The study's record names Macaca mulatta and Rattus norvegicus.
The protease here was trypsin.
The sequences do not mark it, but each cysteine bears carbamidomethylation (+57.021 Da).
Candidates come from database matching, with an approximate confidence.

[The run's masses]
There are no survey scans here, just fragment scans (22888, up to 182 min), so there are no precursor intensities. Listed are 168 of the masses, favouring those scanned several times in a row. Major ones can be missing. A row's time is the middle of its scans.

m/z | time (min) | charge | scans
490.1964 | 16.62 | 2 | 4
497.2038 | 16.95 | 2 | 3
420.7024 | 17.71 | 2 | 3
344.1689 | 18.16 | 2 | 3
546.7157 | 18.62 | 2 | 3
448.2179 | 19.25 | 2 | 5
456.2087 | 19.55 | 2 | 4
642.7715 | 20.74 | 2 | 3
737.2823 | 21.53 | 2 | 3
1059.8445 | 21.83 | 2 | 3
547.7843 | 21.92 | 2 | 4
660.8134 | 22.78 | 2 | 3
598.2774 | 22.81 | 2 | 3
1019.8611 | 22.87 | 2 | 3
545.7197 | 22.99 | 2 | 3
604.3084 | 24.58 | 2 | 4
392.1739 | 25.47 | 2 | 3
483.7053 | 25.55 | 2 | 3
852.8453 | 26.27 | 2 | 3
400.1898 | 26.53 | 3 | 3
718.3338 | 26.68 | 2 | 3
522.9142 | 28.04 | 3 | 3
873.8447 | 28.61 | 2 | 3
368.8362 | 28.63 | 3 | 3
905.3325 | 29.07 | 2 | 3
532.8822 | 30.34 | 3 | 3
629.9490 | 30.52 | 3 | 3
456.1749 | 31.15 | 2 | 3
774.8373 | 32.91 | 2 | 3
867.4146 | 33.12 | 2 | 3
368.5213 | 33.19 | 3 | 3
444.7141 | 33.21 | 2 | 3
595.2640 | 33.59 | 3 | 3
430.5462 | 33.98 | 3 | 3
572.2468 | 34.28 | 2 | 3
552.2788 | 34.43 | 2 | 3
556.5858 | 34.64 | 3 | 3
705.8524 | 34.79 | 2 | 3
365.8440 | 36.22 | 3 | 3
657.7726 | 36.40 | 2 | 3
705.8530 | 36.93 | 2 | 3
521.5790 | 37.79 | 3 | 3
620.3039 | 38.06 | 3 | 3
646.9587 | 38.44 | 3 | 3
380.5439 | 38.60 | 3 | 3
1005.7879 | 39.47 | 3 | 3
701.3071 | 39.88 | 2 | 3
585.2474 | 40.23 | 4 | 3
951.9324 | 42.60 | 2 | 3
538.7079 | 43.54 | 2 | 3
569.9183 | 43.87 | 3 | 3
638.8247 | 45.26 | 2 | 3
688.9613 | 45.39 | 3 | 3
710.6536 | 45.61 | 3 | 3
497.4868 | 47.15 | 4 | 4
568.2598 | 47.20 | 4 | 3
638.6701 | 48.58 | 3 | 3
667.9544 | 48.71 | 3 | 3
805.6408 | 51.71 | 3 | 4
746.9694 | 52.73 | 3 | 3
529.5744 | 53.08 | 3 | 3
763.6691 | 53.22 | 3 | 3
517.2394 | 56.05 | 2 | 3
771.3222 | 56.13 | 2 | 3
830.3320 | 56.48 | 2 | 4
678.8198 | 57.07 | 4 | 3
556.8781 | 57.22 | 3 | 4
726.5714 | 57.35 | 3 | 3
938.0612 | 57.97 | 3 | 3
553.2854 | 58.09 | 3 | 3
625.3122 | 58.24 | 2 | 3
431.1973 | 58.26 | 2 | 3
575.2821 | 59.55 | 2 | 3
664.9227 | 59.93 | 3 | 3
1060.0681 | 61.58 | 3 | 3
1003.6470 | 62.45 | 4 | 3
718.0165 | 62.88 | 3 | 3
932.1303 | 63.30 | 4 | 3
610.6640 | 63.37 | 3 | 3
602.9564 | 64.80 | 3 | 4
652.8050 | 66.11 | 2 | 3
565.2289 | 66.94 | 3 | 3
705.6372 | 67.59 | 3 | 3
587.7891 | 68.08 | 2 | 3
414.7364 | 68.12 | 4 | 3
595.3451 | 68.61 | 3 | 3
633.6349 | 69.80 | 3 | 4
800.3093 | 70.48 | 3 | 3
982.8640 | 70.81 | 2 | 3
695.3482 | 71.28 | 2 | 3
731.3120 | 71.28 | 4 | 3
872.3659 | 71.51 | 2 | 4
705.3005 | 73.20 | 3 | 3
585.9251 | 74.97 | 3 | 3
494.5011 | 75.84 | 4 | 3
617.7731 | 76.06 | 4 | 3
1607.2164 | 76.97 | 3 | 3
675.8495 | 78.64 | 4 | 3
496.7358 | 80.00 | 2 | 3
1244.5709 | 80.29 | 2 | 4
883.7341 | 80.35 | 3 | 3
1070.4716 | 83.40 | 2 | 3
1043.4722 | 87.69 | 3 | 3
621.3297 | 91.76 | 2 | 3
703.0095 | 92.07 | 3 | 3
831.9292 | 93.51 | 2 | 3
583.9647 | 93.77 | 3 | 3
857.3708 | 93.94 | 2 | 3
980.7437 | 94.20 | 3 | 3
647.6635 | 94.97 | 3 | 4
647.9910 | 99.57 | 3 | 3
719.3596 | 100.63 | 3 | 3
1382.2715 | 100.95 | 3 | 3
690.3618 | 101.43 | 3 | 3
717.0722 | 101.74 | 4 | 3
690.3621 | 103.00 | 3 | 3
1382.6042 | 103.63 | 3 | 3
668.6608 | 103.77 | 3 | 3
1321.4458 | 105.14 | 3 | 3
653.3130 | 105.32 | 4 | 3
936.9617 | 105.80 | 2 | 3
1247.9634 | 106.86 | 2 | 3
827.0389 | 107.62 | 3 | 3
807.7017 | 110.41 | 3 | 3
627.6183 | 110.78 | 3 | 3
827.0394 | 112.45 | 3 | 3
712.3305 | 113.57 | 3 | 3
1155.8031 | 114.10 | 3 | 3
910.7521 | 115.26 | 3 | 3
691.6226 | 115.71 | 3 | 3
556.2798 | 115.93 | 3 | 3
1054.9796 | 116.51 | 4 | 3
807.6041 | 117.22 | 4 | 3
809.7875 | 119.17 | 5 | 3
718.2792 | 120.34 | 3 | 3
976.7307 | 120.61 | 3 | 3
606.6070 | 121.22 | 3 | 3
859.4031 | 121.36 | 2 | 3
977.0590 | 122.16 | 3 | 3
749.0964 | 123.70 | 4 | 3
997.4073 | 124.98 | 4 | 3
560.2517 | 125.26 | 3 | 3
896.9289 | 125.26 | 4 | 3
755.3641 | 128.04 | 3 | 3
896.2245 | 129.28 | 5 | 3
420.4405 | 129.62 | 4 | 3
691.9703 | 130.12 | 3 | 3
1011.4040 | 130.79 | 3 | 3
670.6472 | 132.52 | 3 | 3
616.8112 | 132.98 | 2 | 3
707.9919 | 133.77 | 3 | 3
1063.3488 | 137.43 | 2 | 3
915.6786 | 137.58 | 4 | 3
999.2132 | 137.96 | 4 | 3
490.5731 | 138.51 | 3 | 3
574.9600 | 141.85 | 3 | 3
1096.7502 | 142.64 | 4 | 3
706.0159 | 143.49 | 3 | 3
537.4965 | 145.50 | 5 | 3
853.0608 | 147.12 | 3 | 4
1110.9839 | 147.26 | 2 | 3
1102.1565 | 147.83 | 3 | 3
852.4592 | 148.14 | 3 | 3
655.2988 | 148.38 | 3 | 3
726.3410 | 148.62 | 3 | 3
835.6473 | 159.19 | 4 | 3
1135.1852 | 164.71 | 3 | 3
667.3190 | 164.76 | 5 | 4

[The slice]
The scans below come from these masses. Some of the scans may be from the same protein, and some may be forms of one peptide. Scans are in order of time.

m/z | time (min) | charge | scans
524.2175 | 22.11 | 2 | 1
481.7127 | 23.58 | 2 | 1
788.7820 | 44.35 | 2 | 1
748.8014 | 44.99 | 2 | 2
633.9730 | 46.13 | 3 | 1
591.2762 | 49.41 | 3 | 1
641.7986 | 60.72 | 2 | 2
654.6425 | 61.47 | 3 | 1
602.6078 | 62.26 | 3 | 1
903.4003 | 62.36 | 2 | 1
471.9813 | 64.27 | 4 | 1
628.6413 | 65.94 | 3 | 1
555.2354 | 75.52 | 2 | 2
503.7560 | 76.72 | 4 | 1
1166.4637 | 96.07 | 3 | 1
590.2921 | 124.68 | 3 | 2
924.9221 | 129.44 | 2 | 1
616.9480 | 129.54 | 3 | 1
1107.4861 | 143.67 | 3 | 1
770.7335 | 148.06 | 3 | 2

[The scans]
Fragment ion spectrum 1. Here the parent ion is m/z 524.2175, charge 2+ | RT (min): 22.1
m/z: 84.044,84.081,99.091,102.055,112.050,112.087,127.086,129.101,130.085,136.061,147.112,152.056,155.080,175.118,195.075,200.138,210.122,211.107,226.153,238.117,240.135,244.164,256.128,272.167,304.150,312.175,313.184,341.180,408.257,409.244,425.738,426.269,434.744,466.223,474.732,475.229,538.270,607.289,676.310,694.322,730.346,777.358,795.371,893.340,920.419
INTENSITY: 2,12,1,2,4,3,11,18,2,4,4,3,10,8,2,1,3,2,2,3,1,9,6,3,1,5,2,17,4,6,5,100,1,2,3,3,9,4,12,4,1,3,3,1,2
Candidate: GPTSS[Phospho]PEHR (prob. 98%)
Peak labels:
* 84.04 = E-H2O immonium
* 102.06 = E immonium
* 112.09 = R-NH3 immonium
* 127.09 = a(2)
* 155.08 = b(2)
* 175.12 = y(1)
* 238.12 = b(3)-H2O
* 256.13 = b(3)
* 304.15 = y(5)-H3PO4^2
* 312.18 = y(2)
* 475.23 = parent-H3PO4^2
* 538.27 = y(4)
* 607.29 = y(5)-H3PO4
* 694.32 = y(6)-H3PO4
* 795.37 = y(7)-H3PO4
* 893.34 = y(7)

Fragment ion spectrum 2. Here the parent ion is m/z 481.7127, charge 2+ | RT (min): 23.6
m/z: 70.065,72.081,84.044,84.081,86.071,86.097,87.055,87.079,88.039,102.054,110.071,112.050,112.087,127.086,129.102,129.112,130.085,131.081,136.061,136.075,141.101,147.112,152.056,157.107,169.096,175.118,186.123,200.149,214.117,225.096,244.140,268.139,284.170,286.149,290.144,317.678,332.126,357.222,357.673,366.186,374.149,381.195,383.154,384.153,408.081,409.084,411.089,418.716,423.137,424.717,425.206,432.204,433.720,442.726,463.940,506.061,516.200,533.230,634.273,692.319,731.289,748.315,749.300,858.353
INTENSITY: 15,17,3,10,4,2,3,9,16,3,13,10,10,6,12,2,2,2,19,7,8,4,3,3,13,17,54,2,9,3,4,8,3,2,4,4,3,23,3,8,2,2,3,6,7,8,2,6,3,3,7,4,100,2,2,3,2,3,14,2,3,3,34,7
Candidate: NVDTNQ[Deamidated]DR (prob. 70%) or NVDTN[Deamidated]QDR (prob. 25%)
Peak labels for the leading candidate:
* 72.08 = V immonium
* 87.06 = a(1)
* 88.04 = D immonium
* 112.09 = R-NH3 immonium
* 129.11 = R immonium
* 157.11 = y(1)-H2O
* 175.12 = y(1)
* 186.12 = a(2)
* 214.12 = b(2)
* 290.14 = y(2)
* 516.20 = y(4)-NH3
* 533.23 = y(4)
* 634.27 = y(5)
* 731.29 = y(6)-H2O
* 749.30 = y(6)

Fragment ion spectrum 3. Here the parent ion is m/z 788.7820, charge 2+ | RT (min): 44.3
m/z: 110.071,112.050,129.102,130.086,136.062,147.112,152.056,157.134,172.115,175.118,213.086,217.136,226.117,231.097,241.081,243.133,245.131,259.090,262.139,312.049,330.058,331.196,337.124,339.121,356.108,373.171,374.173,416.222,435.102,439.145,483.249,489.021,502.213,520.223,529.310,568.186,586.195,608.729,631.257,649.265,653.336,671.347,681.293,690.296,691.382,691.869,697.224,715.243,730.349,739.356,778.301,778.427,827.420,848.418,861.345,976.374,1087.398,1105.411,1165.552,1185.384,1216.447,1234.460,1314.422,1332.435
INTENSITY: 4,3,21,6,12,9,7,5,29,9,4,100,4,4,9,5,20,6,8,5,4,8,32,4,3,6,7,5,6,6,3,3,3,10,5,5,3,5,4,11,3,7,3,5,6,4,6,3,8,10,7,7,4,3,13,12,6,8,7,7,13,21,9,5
Candidate: MIEEDT[Phospho]EEEEDK (prob. 99%)
Peak labels:
* 129.10 = y(1)-H2O
* 130.09 = y(1)-NH3
* 147.11 = y(1)
* 217.14 = a(2)
* 231.10 = int. EE-CO
* 241.08 = int. EE-H2O
* 243.13 = int. IE
* 245.13 = b(2)
* 259.09 = int. EE
* 262.14 = y(2)
* 373.17 = y(3)-H2O
* 374.17 = b(3)
* 502.21 = y(4)-H2O
* 520.22 = y(4)
* 631.26 = y(5)-H2O
* 649.27 = y(5)
* 778.30 = y(6)
* 861.35 = y(7)-H3PO4
* 976.37 = y(8)-H3PO4
* 1105.41 = y(9)-H3PO4
* 1185.38 = y(9)-H2O
* 1234.46 = y(10)-H3PO4
* 1314.42 = y(10)-H2O
* 1332.44 = y(10)

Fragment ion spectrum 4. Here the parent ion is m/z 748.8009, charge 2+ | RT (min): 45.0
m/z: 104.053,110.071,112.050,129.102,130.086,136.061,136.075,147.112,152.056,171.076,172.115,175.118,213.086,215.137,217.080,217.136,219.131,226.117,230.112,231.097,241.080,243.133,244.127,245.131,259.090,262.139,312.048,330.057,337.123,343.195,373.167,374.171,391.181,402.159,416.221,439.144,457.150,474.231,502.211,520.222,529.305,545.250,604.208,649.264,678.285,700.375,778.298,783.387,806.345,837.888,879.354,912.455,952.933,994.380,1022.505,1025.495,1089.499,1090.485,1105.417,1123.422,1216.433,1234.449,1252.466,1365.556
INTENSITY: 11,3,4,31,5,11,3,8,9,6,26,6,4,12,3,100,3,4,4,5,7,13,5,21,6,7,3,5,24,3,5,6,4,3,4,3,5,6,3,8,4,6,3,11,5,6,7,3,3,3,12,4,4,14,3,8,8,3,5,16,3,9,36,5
Relative to scan 3, the neutral mass is about 79.96 Da lighter. Shared peaks include that scan's b(2), b(3), y(1), y(2), y(4) and y(5). Moved by the same mass: that scan's y(10) to 1252.47.
Candidate: MIEEDTEEEEDK (prob. 99%)
Peak labels:
* 104.05 = M immonium
* 129.10 = y(1)-H2O
* 130.09 = y(1)-NH3
* 147.11 = y(1)
* 213.09 = int. TE-H2O
* 215.14 = int. IE-CO
* 217.08 = int. DT
* 217.14 = a(2)
* 231.10 = int. TE
* 241.08 = int. EE-H2O
* 243.13 = int. IE
* 244.13 = y(2)-H2O
* 245.13 = b(2)
* 259.09 = int. EE
* 262.14 = y(2)
* 373.17 = y(3)-H2O
* 374.17 = b(3)
* 391.18 = y(3)
* 502.21 = y(4)-H2O
* 520.22 = y(4)
* 649.26 = y(5)
* 879.35 = y(7)
* 994.38 = y(8)
* 1105.42 = y(9)-H2O
* 1123.42 = y(9)
* 1234.45 = y(10)-H2O
* 1252.47 = y(10)
* 1365.56 = y(11)

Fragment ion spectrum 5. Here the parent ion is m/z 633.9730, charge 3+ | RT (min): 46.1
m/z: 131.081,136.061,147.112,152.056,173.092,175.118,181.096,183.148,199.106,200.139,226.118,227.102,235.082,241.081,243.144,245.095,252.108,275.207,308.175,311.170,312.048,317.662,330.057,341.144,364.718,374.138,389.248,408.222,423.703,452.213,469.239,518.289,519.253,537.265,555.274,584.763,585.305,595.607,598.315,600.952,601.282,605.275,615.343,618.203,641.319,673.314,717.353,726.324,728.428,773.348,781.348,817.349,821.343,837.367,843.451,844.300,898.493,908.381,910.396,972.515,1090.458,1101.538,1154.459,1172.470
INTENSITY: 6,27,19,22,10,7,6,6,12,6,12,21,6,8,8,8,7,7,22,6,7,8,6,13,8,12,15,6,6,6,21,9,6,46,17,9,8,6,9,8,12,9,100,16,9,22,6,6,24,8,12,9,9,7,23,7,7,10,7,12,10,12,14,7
Candidate: EAKPEPM[Oxidation]EEDLPENKK (prob. 99%)
Peak labels:
* 147.11 = y(1)
* 173.09 = a(2)
* 199.11 = int. PE-CO
* 200.14 = int. AK
* 227.10 = int. PE
* 243.14 = int. NK
* 245.10 = int. PM[Oxidation]
* 275.21 = y(2)
* 308.18 = y(5)^2
* 311.17 = b(3)-H2O
* 317.66 = b(6)-H2O^2
* 341.14 = int. PEN
* 364.72 = y(6)^2
* 374.14 = int. EPM[Oxidation]
* 389.25 = y(3)
* 408.22 = b(4)-H2O
* 469.24 = int. PENK
* 518.29 = y(4)
* 537.27 = b(5)-H2O
* 555.27 = b(5)
* 598.32 = y(5)-NH3
* 615.34 = y(5)
* 618.20 = int. PM[Oxidation]EED
* 641.32 = y(11)-CH4SO^2
* 673.31 = y(11)^2
* 728.43 = y(6)
* 781.35 = b(7)-H2O
* 843.45 = y(7)
* 910.40 = b(8)-H2O
* 1101.54 = y(9)
* 1154.46 = b(10)-H2O
* 1172.47 = b(10)

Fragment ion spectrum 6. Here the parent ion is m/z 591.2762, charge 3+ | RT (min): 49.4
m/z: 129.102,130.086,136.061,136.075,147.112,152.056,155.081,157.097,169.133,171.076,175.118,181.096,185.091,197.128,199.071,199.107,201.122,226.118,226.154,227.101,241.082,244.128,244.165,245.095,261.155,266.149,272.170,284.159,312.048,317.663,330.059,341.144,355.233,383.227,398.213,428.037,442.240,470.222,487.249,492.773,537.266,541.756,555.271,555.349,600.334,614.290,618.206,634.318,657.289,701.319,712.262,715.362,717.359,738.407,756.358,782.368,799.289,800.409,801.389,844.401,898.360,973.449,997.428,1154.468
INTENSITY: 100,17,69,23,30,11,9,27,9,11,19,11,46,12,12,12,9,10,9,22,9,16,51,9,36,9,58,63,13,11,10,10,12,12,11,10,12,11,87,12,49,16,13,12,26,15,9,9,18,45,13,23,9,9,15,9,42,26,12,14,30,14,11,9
Compared with scan 5, this peptide measures about 128.09 Da lighter. Recurring here: scan 5's b(5) and y(1). Moved by the same mass, divided by the ion's charge: scan 5's y(3) to 261.16 (y(2) here), y(5) to 487.25 (y(4) here), y(5)^2 to 244.13 (y(4)^2 here), y(6) to 600.33 (y(5) here), y(7) to 715.36 (y(6) here).
Candidate: EAKPEPM[Oxidation]EEDLPENK (prob. 99%)
Peak labels:
* 129.10 = y(1)-H2O
* 130.09 = y(1)-NH3
* 147.11 = y(1)
* 244.13 = y(4)^2
* 261.16 = y(2)
* 317.66 = b(6)-H2O^2
* 341.14 = int. PEN
* 470.22 = y(4)-NH3
* 487.25 = y(4)
* 537.27 = b(5)-H2O
* 555.27 = b(5)
* 600.33 = y(5)
* 618.21 = int. PM[Oxidation]EED
* 634.32 = b(6)-H2O
* 715.36 = y(6)
* 844.40 = y(7)
* 973.45 = y(8)
* 1154.47 = b(10)-H2O

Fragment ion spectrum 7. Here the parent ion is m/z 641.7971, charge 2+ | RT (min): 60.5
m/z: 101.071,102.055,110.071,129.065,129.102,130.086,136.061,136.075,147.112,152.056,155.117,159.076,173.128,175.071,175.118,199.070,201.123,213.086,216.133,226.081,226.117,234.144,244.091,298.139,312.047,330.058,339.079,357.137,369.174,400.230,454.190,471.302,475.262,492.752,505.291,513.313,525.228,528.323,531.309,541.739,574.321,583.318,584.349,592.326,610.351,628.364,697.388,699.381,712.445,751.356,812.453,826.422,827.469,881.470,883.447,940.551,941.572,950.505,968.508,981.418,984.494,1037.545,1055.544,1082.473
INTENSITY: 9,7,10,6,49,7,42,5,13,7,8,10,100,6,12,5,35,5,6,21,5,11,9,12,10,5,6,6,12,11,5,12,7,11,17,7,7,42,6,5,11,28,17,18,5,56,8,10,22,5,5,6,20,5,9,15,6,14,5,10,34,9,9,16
Candidate: unassigned

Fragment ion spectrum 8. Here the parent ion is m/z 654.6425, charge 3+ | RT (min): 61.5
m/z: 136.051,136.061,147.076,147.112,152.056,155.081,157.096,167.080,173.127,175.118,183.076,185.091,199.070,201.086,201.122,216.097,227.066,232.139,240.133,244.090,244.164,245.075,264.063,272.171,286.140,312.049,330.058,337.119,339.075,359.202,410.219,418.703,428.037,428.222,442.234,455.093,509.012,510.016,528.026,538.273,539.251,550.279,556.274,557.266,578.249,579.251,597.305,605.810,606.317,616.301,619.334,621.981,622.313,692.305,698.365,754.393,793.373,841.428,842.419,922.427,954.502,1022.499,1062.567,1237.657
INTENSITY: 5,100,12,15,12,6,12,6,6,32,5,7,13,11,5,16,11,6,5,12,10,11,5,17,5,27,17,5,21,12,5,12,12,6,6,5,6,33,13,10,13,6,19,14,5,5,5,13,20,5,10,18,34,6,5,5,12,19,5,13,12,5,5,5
Candidate: TNS[Phospho]PSASPSVLSNAEHKR (prob. 65%) or TNSPS[Phospho]ASPSVLSNAEHKR (prob. 20%) or none of these (prob. 15%)
Peak labels for the leading candidate:
* 175.12 = y(1)
* 199.07 = b(2)-NH3
* 216.10 = b(2)
* 619.33 = y(11)^2
* 621.98 = parent-H3PO4^3
* 622.31 = parent-H3PO4^3 M+1
* 698.37 = y(13)^2
* 754.39 = y(6)
* 841.43 = y(7)
* 922.43 = y(17)-NH3^2
* 954.50 = y(8)
* 1237.66 = y(11)

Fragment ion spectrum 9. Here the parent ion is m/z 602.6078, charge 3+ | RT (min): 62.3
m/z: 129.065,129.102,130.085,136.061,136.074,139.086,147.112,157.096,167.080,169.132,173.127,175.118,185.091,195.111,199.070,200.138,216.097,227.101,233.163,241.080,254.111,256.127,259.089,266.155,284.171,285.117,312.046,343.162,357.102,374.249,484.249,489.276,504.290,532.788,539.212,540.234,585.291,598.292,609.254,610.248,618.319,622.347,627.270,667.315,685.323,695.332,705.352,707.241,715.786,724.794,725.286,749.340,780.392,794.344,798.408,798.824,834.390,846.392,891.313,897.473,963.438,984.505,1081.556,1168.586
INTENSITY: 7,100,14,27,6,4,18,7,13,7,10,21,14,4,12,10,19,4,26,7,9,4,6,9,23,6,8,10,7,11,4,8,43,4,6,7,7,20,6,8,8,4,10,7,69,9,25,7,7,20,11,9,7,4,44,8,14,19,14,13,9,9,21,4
Candidate: TNS[Phospho]PSASPSVLSNAEHK (prob. 85%) or TNSPS[Phospho]ASPSVLSNAEHK (prob. 5%)
Peak labels for the leading candidate:
* 129.10 = y(1)-H2O
* 130.09 = y(1)-NH3
* 147.11 = y(1)
* 199.07 = b(2)-NH3
* 216.10 = b(2)
* 256.13 = int. PSA
* 284.17 = y(2)
* 285.12 = b(3)-H3PO4
* 343.16 = y(6)^2
* 484.25 = y(4)
* 540.23 = b(6)-H3PO4
* 598.29 = y(5)
* 627.27 = b(7)-H3PO4
* 667.32 = y(6)-H2O
* 685.32 = y(6)
* 707.24 = b(7)-H2O
* 780.39 = y(7)-H2O
* 798.41 = y(7)
* 891.31 = b(9)-H2O
* 897.47 = y(8)
* 984.51 = y(9)
* 1081.56 = y(10)
* 1168.59 = y(11)

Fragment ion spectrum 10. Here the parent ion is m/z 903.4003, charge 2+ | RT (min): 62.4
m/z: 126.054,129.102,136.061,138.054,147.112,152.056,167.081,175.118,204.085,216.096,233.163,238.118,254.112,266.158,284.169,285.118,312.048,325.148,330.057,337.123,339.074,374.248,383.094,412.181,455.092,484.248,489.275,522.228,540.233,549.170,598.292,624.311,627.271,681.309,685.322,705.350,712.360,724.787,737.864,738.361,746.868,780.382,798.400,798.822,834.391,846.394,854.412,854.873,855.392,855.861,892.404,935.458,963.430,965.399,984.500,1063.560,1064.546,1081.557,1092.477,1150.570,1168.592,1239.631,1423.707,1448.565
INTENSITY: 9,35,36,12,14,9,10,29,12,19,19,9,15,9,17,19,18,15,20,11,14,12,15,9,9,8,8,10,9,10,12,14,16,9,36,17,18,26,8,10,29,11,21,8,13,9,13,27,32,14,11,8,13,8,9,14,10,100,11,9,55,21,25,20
Same neutral mass as scan 9, at another charge and at about the same time. The peaks in common include that scan's y(2), y(4), y(5), y(6), y(7), y(9), y(10) and y(11).
Candidate: TNS[Phospho]PSASPSVLSNAEHK (prob. 90%)
Peak labels:
* 129.10 = y(1)-H2O
* 147.11 = y(1)
* 216.10 = b(2)
* 266.16 = y(2)-H2O
* 284.17 = y(2)
* 285.12 = b(3)-H3PO4
* 383.09 = b(3)
* 484.25 = y(4)
* 540.23 = b(6)-H3PO4
* 549.17 = b(5)-H2O
* 598.29 = y(5)
* 627.27 = b(7)-H3PO4
* 685.32 = y(6)
* 712.36 = y(14)^2
* 746.87 = y(15)-H3PO4^2
* 798.40 = y(7)
* 854.41 = parent-H3PO4^2
* 984.50 = y(9)
* 1063.56 = y(10)-H2O
* 1064.55 = y(10)-NH3
* 1081.56 = y(10)
* 1150.57 = y(11)-H2O
* 1168.59 = y(11)
* 1239.63 = y(12)
* 1423.71 = y(14)

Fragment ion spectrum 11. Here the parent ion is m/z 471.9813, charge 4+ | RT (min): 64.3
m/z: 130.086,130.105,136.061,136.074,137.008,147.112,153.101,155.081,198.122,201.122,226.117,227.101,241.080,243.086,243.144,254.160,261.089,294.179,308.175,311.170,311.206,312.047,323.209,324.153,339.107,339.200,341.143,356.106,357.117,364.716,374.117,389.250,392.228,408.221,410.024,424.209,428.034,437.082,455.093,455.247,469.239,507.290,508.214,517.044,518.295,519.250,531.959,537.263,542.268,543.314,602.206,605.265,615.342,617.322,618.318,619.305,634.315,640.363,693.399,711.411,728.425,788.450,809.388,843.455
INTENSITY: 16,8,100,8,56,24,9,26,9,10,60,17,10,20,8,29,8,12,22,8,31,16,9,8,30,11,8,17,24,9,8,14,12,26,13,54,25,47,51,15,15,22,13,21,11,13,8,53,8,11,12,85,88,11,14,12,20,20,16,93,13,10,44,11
Candidate: EAKPEPMEEDLPENKK with an M+1 precursor (prob. 90%)
Peak labels:
* 130.09 = y(1)-NH3
* 147.11 = y(1)
* 308.18 = y(5)^2
* 311.17 = b(3)-H2O
* 324.15 = int. PEP
* 341.14 = int. PEN
* 356.11 = int. EED-H2O
* 364.72 = y(6)^2
* 374.12 = int. EED
* 389.25 = y(3)
* 408.22 = b(4)-H2O
* 469.24 = int. PENK
* 518.30 = y(4)
* 519.25 = y(13)^3
* 537.26 = b(5)-H2O
* 542.27 = y(9)-H2O^2
* 602.21 = int. PMEED
* 615.34 = y(5)
* 634.32 = b(6)-H2O
* 728.43 = y(6)
* 843.46 = y(7)

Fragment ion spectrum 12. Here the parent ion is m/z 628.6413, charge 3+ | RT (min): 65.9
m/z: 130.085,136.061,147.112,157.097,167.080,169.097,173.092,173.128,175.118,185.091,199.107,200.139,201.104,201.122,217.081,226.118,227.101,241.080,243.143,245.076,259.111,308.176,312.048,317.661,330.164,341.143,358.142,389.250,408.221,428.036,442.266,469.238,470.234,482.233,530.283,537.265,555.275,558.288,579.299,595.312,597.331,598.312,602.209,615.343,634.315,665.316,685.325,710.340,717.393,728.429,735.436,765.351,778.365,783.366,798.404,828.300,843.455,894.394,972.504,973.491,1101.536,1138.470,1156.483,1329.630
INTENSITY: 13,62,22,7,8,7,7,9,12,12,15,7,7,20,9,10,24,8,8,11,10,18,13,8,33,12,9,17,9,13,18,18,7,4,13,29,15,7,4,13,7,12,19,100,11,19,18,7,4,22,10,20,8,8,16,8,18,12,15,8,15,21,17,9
Compared with scan 5, the neutral mass is about 16.00 Da lighter. Shared peaks include scan 5's b(5), y(1), y(3), y(5), y(5)^2, y(6), y(7) and y(9). Shifted by that mass, divided by the ion's charge: that scan's b(10) to 1156.48, y(11)^2 to 665.32.
Candidate: EAKPEPMEEDLPENKK (prob. 99%)
Peak labels:
* 130.09 = y(1)-NH3
* 147.11 = y(1)
* 173.09 = a(2)
* 199.11 = int. PE-CO
* 200.14 = int. AK
* 217.08 = int. ED-CO
* 227.10 = int. PE
* 243.14 = int. NK
* 245.08 = int. ED
* 308.18 = y(5)^2
* 317.66 = b(6)-H2O^2
* 341.14 = int. PEN
* 358.14 = int. EPM
* 389.25 = y(3)
* 408.22 = b(4)-H2O
* 469.24 = int. PENK
* 537.27 = b(5)-H2O
* 555.28 = b(5)
* 597.33 = y(5)-H2O
* 598.31 = y(5)-NH3
* 602.21 = int. PMEED
* 615.34 = y(5)
* 634.32 = b(6)-H2O
* 665.32 = y(11)^2
* 728.43 = y(6)
* 765.35 = b(7)-H2O
* 778.37 = y(13)^2
* 783.37 = b(7)
* 843.46 = y(7)
* 894.39 = b(8)-H2O
* 972.50 = y(8)
* 1101.54 = y(9)
* 1138.47 = b(10)-H2O
* 1156.48 = b(10)
* 1329.63 = y(11)

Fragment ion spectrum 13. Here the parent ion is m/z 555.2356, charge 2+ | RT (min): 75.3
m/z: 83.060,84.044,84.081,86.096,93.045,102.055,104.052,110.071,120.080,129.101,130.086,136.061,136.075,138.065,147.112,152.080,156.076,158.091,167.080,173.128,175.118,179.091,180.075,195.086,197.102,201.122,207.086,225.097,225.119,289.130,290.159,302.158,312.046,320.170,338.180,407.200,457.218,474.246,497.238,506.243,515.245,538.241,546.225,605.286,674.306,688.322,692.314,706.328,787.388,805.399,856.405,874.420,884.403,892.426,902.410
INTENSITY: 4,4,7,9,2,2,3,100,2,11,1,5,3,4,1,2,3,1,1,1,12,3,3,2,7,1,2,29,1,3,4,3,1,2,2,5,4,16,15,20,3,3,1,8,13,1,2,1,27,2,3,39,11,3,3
Candidate: HSIS[Phospho]MPAMR (prob. 99%)
Peak labels:
* 86.10 = L/I immonium
* 104.05 = M immonium
* 110.07 = H immonium
* 158.09 = y(1)-NH3
* 173.13 = int. SI-CO
* 175.12 = y(1)
* 197.10 = a(2)
* 201.12 = int. SI
* 207.09 = b(2)-H2O
* 225.10 = b(2)
* 289.13 = y(2)-NH3
* 320.17 = b(3)-H2O
* 338.18 = b(3)
* 407.20 = b(4)-H3PO4
* 457.22 = y(4)-NH3
* 474.25 = y(4)
* 506.24 = parent-H3PO4^2
* 538.24 = b(5)-H3PO4
* 546.23 = parent-H2O^2
* 605.29 = y(5)
* 674.31 = y(6)-H3PO4
* 706.33 = b(7)-H3PO4
* 787.39 = y(7)-H3PO4
* 874.42 = y(8)-H3PO4

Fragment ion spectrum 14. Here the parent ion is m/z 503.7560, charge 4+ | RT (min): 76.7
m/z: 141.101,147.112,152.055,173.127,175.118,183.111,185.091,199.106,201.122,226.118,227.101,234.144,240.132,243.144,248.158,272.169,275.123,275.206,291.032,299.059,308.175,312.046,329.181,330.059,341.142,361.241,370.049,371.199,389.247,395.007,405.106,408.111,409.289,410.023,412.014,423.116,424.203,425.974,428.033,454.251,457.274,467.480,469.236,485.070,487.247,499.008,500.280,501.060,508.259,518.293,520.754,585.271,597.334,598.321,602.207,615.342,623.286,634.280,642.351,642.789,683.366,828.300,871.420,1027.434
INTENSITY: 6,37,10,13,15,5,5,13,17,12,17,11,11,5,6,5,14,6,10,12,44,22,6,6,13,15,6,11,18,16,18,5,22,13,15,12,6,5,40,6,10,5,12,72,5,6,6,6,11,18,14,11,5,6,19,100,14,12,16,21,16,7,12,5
Compared with scan 12, the neutral mass is about 128.09 Da heavier. Recurring here: that scan's y(1), y(3), y(5) and y(5)^2. Moved by the same mass: that scan's b(5) to 683.37 (b(6) here).
Candidate: KEAKPEPMEEDLPENKK (prob. 99%)
Peak labels:
* 147.11 = y(1)
* 240.13 = b(2)-H2O
* 275.21 = y(2)
* 308.18 = y(5)^2
* 329.18 = b(3)
* 341.14 = int. PEN
* 389.25 = y(3)
* 457.27 = b(4)
* 469.24 = int. PENK
* 500.28 = y(4)-H2O
* 518.29 = y(4)
* 520.75 = b(9)^2
* 585.27 = b(10)^2
* 597.33 = y(5)-H2O
* 598.32 = y(5)-NH3
* 602.21 = int. PMEED
* 615.34 = y(5)
* 634.28 = b(11)-NH3^2
* 642.79 = b(11)^2
* 683.37 = b(6)

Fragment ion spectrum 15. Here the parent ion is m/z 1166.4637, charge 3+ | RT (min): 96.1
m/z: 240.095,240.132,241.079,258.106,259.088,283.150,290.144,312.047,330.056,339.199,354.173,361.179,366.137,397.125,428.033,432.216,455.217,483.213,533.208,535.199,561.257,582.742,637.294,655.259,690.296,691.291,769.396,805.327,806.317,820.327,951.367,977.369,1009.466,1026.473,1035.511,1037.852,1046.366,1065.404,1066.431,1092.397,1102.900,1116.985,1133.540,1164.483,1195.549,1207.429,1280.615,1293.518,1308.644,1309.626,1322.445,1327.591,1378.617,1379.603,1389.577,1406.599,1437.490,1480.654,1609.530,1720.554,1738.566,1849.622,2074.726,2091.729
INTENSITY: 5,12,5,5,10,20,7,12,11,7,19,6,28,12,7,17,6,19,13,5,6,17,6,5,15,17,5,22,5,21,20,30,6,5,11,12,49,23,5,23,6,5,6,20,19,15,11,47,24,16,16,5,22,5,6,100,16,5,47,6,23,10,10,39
Candidate: RGS[Phospho]PGGVEMNVELPQQEGDDDDDGDDEEAADR (prob. 90%)
Peak labels:
* 240.10 = int. QE-H2O
* 241.08 = int. EE-H2O
* 258.11 = int. QE
* 259.09 = int. EE
* 283.15 = b(3)-H3PO4
* 290.14 = y(2)
* 339.20 = int. LPQ
* 354.17 = int. PQQ
* 361.18 = y(3)
* 432.22 = y(4)
* 483.21 = int. PQQE
* 533.21 = b(10)^2
* 535.20 = b(5)
* 561.26 = y(5)
* 582.74 = b(11)^2
* 655.26 = int. PQQEGD
* 690.30 = y(6)
* 691.29 = b(7)
* 805.33 = y(7)
* 820.33 = b(8)
* 951.37 = b(9)
* 977.37 = y(9)
* 1037.85 = y(19)-NH3^2
* 1046.37 = y(19)^2
* 1065.40 = b(10)
* 1092.40 = y(10)
* 1102.90 = y(20)^2
* 1164.48 = b(11)
* 1195.55 = b(12)-H3PO4
* 1207.43 = y(11)
* 1293.52 = b(12)
* 1308.64 = b(13)-H3PO4
* 1322.45 = y(12)
* 1389.58 = b(13)-NH3
* 1406.60 = b(13)
* 1437.49 = y(13)
* 1609.53 = y(15)
* 1720.55 = y(16)-H2O
* 1738.57 = y(16)
* 1849.62 = y(17)-NH3
* 2074.73 = y(19)-NH3
* 2091.73 = y(19)

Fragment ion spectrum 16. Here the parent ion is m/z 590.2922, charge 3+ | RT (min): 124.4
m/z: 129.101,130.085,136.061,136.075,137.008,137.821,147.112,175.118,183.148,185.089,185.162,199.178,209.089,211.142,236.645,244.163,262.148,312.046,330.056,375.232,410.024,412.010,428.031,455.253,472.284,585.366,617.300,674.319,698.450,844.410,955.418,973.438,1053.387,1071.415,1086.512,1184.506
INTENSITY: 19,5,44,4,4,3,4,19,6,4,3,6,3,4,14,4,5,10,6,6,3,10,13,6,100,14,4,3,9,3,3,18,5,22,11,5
Candidate: [Gln->pyro-Glu]-QPASLHGS[Phospho]TELLPLSR (prob. 85%) or [Gln->pyro-Glu]-QPASLHGST[Phospho]ELLPLSR (prob. 10%)
Peak labels for the leading candidate:
* 175.12 = y(1)
* 183.15 = int. LP-CO
* 209.09 = b(2)
* 211.14 = int. LP
* 236.65 = y(4)^2
* 262.15 = y(2)
* 375.23 = y(3)
* 455.25 = y(4)-NH3
* 472.28 = y(4)
* 585.37 = y(5)
* 617.30 = b(6)
* 674.32 = b(7)
* 698.45 = y(6)
* 1053.39 = b(10)-H2O
* 1086.51 = b(11)-H3PO4

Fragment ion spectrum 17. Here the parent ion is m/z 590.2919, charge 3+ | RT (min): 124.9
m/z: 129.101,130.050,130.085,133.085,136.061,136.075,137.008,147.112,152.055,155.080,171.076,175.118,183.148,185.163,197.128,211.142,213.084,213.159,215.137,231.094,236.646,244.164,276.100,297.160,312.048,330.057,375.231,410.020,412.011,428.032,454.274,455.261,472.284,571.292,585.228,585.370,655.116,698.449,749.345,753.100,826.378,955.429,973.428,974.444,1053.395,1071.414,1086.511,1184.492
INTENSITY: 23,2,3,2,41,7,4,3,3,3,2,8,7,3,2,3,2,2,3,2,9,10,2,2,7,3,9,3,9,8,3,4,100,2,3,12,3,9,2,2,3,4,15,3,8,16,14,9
Same precursor as scan 16. Shared peaks include scan 16's y(1), y(3), y(4), y(4)^2, y(5) and y(6).
Candidate: [Gln->pyro-Glu]-QPASLHGS[Phospho]TELLPLSR (prob. 60%) or [Gln->pyro-Glu]-QPAS[Phospho]LHGSTELLPLSR (prob. 25%) or none of these (prob. 15%)
Peak labels for the leading candidate:
* 175.12 = y(1)
* 183.15 = int. LP-CO
* 211.14 = int. LP
* 213.08 = int. TE-H2O
* 231.09 = int. TE
* 236.65 = y(4)^2
* 375.23 = y(3)
* 454.27 = y(4)-H2O
* 455.26 = y(4)-NH3
* 472.28 = y(4)
* 585.37 = y(5)
* 698.45 = y(6)
* 973.43 = b(10)-H3PO4
* 1053.40 = b(10)-H2O
* 1071.41 = b(10)
* 1086.51 = b(11)-H3PO4
* 1184.49 = b(11)

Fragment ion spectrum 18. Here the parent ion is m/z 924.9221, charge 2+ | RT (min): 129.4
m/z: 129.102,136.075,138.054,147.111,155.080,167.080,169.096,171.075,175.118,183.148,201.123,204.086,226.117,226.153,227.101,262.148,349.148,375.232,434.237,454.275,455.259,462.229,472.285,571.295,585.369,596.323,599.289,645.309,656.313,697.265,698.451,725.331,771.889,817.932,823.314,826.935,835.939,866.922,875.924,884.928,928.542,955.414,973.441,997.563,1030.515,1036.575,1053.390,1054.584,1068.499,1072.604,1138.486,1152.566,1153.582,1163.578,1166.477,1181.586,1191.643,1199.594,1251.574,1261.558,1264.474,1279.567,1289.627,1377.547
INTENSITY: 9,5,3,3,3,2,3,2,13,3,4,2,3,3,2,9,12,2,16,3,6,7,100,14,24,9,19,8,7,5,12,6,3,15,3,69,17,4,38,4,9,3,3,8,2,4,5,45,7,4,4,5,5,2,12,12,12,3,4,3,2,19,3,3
Relative to scan 16, this peptide measures about 79.97 Da heavier. Shared peaks include scan 16's y(1), y(2), y(3), y(4), y(5) and y(6). Moved by the same mass: that scan's b(6) to 697.27.
Candidate: [Gln->pyro-Glu]-QPAS[Phospho]LHGS[Phospho]TELLPLSR (prob. 99%)
Peak labels:
* 169.10 = int. PA
* 175.12 = y(1)
* 201.12 = int. LS
* 262.15 = y(2)
* 349.15 = b(4)-H3PO4
* 375.23 = y(3)
* 454.28 = y(4)-H2O
* 455.26 = y(4)-NH3
* 462.23 = b(5)-H3PO4
* 472.29 = y(4)
* 585.37 = y(5)
* 596.32 = y(11)-H3PO4^2
* 599.29 = b(6)-H3PO4
* 645.31 = y(11)^2
* 656.31 = b(7)-H3PO4
* 697.27 = b(6)
* 698.45 = y(6)
* 771.89 = y(14)-H3PO4^2
* 823.31 = b(8)-H3PO4
* 875.92 = parent-H3PO4^2
* 928.54 = y(8)
* 997.56 = y(9)-H3PO4
* 1053.39 = b(10)-H3PO4
* 1054.58 = y(10)-H3PO4
* 1152.57 = y(10)
* 1166.48 = b(11)-H3PO4
* 1191.64 = y(11)-H3PO4
* 1264.47 = b(11)
* 1279.57 = b(12)-H3PO4
* 1289.63 = y(11)
* 1377.55 = b(12)

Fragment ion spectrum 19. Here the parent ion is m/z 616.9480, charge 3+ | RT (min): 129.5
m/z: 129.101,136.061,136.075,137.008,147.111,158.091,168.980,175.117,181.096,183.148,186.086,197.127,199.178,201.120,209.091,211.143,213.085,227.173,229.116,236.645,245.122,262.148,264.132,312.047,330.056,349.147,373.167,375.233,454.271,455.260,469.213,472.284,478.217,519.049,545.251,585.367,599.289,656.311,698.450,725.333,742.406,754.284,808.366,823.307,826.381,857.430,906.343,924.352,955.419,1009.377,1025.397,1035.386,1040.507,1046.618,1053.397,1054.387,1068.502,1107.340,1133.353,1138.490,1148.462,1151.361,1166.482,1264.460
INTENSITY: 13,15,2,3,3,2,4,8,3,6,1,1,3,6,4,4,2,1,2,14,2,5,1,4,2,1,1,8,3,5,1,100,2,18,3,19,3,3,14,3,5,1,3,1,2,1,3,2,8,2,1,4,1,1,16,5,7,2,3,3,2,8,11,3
The same neutral mass as scan 18, at another charge and at about the same time. The peaks in common include scan 18's b(11), y(1), y(2), y(3), y(4), y(5) and y(6).
Candidate: [Gln->pyro-Glu]-QPAS[Phospho]LHGS[Phospho]TELLPLSR (prob. 95%)
Peak labels:
* 158.09 = y(1)-NH3
* 175.12 = y(1)
* 181.10 = a(2)
* 183.15 = int. LP-CO
* 199.18 = int. LL-CO
* 201.12 = int. LS
* 209.09 = b(2)
* 211.14 = int. LP
* 227.17 = int. LL
* 236.65 = y(4)^2
* 245.12 = y(2)-NH3
* 262.15 = y(2)
* 349.15 = b(4)-H3PO4
* 375.23 = y(3)
* 454.27 = y(4)-H2O
* 455.26 = y(4)-NH3
* 472.28 = y(4)
* 585.37 = y(5)
* 599.29 = b(6)-H3PO4
* 656.31 = b(7)-H3PO4
* 698.45 = y(6)
* 754.28 = b(7)
* 823.31 = b(8)-H3PO4
* 924.35 = b(9)-H3PO4
* 1053.40 = b(10)-H3PO4
* 1133.35 = b(10)-H2O
* 1151.36 = b(10)
* 1166.48 = b(11)-H3PO4
* 1264.46 = b(11)

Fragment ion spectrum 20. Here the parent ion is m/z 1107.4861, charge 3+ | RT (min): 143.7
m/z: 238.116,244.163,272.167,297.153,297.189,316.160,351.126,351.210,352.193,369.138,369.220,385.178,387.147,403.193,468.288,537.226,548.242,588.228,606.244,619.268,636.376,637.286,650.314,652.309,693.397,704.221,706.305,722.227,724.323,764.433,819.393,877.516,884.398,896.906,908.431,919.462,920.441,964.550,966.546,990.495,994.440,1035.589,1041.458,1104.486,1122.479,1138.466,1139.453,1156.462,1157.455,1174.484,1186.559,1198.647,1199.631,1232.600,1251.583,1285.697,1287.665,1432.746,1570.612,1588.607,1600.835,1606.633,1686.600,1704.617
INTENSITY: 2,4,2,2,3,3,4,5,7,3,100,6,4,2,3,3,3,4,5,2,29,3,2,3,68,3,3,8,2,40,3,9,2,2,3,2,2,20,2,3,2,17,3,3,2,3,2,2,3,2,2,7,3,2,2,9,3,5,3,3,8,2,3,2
Candidate: none found

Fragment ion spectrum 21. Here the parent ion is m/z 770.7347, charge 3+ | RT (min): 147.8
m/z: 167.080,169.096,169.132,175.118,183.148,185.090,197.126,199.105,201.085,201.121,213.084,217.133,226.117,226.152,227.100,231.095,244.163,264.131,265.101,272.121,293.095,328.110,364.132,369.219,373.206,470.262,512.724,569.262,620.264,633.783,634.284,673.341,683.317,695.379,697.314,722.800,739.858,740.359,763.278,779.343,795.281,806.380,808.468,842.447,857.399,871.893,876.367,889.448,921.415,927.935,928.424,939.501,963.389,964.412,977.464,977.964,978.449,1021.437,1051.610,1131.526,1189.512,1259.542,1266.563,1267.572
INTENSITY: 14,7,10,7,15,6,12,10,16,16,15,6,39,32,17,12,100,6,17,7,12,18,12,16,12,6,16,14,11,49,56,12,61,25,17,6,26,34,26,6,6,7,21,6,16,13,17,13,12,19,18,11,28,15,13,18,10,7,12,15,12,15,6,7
Candidate: no reliable match

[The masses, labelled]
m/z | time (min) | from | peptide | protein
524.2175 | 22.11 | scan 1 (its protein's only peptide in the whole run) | GPTSS[Phospho]PEHR | HCLS1-binding protein 3 (A6HAL7) (rests on one peptide)
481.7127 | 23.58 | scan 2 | NVDTNQ[Deamidated]DR (site uncertain) | NUCB1
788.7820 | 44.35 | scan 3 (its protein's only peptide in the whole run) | MIEEDT[Phospho]EEEEDK | Cplx3 (rests on one peptide)
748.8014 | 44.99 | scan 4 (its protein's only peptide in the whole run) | MIEEDTEEEEDK | Cplx3 (rests on one peptide)
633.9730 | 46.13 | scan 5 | EAKPEPM[Oxidation]EEDLPENKK | Stip1
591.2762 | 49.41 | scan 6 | EAKPEPM[Oxidation]EEDLPENK | Stip1
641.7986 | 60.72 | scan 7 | no label | -
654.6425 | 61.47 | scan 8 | TNS[Phospho]PSASPSVLSNAEHKR (site uncertain) | Atxn2
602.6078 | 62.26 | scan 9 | TNS[Phospho]PSASPSVLSNAEHK (site uncertain) | Atxn2
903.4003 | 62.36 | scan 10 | TNS[Phospho]PSASPSVLSNAEHK | Atxn2
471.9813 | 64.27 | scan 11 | EAKPEPMEEDLPENKK with an M+1 precursor | Stip1
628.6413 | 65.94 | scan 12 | EAKPEPMEEDLPENKK | Stip1
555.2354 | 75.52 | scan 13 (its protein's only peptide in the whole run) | HSIS[Phospho]MPAMR | Tumor protein D54 (A0A8J8XTN6) (rests on one peptide)
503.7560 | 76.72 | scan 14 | KEAKPEPMEEDLPENKK | Stip1
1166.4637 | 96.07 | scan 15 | RGS[Phospho]PGGVEMNVELPQQEGDDDDDGDDEEAADR | Borcs6
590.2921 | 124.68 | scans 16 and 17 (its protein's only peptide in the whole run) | [Gln->pyro-Glu]-QPASLHGS[Phospho]TELLPLSR (site uncertain) | Rabep2 (rests on one peptide)
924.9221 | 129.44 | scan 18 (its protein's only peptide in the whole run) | [Gln->pyro-Glu]-QPAS[Phospho]LHGS[Phospho]TELLPLSR | Rabep2 (rests on one peptide)
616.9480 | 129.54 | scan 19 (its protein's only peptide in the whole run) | [Gln->pyro-Glu]-QPAS[Phospho]LHGS[Phospho]TELLPLSR | Rabep2 (rests on one peptide)
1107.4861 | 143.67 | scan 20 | no label | -
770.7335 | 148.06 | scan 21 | no label | -

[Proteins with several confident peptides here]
- Scans 5, 6, 11, 12 and 14: 3 peptides of Stress-induced-phosphoprotein 1 (Stip1, O35814, Rattus norvegicus). These scans cover residues 207-223 of its 543 residues.
- Scans 8, 9 and 10: 2 peptides of Ataxin 2 (Atxn2, A0A8I5ZRB2, Rattus norvegicus). These scans cover residues 960-977 of its 1417 residues.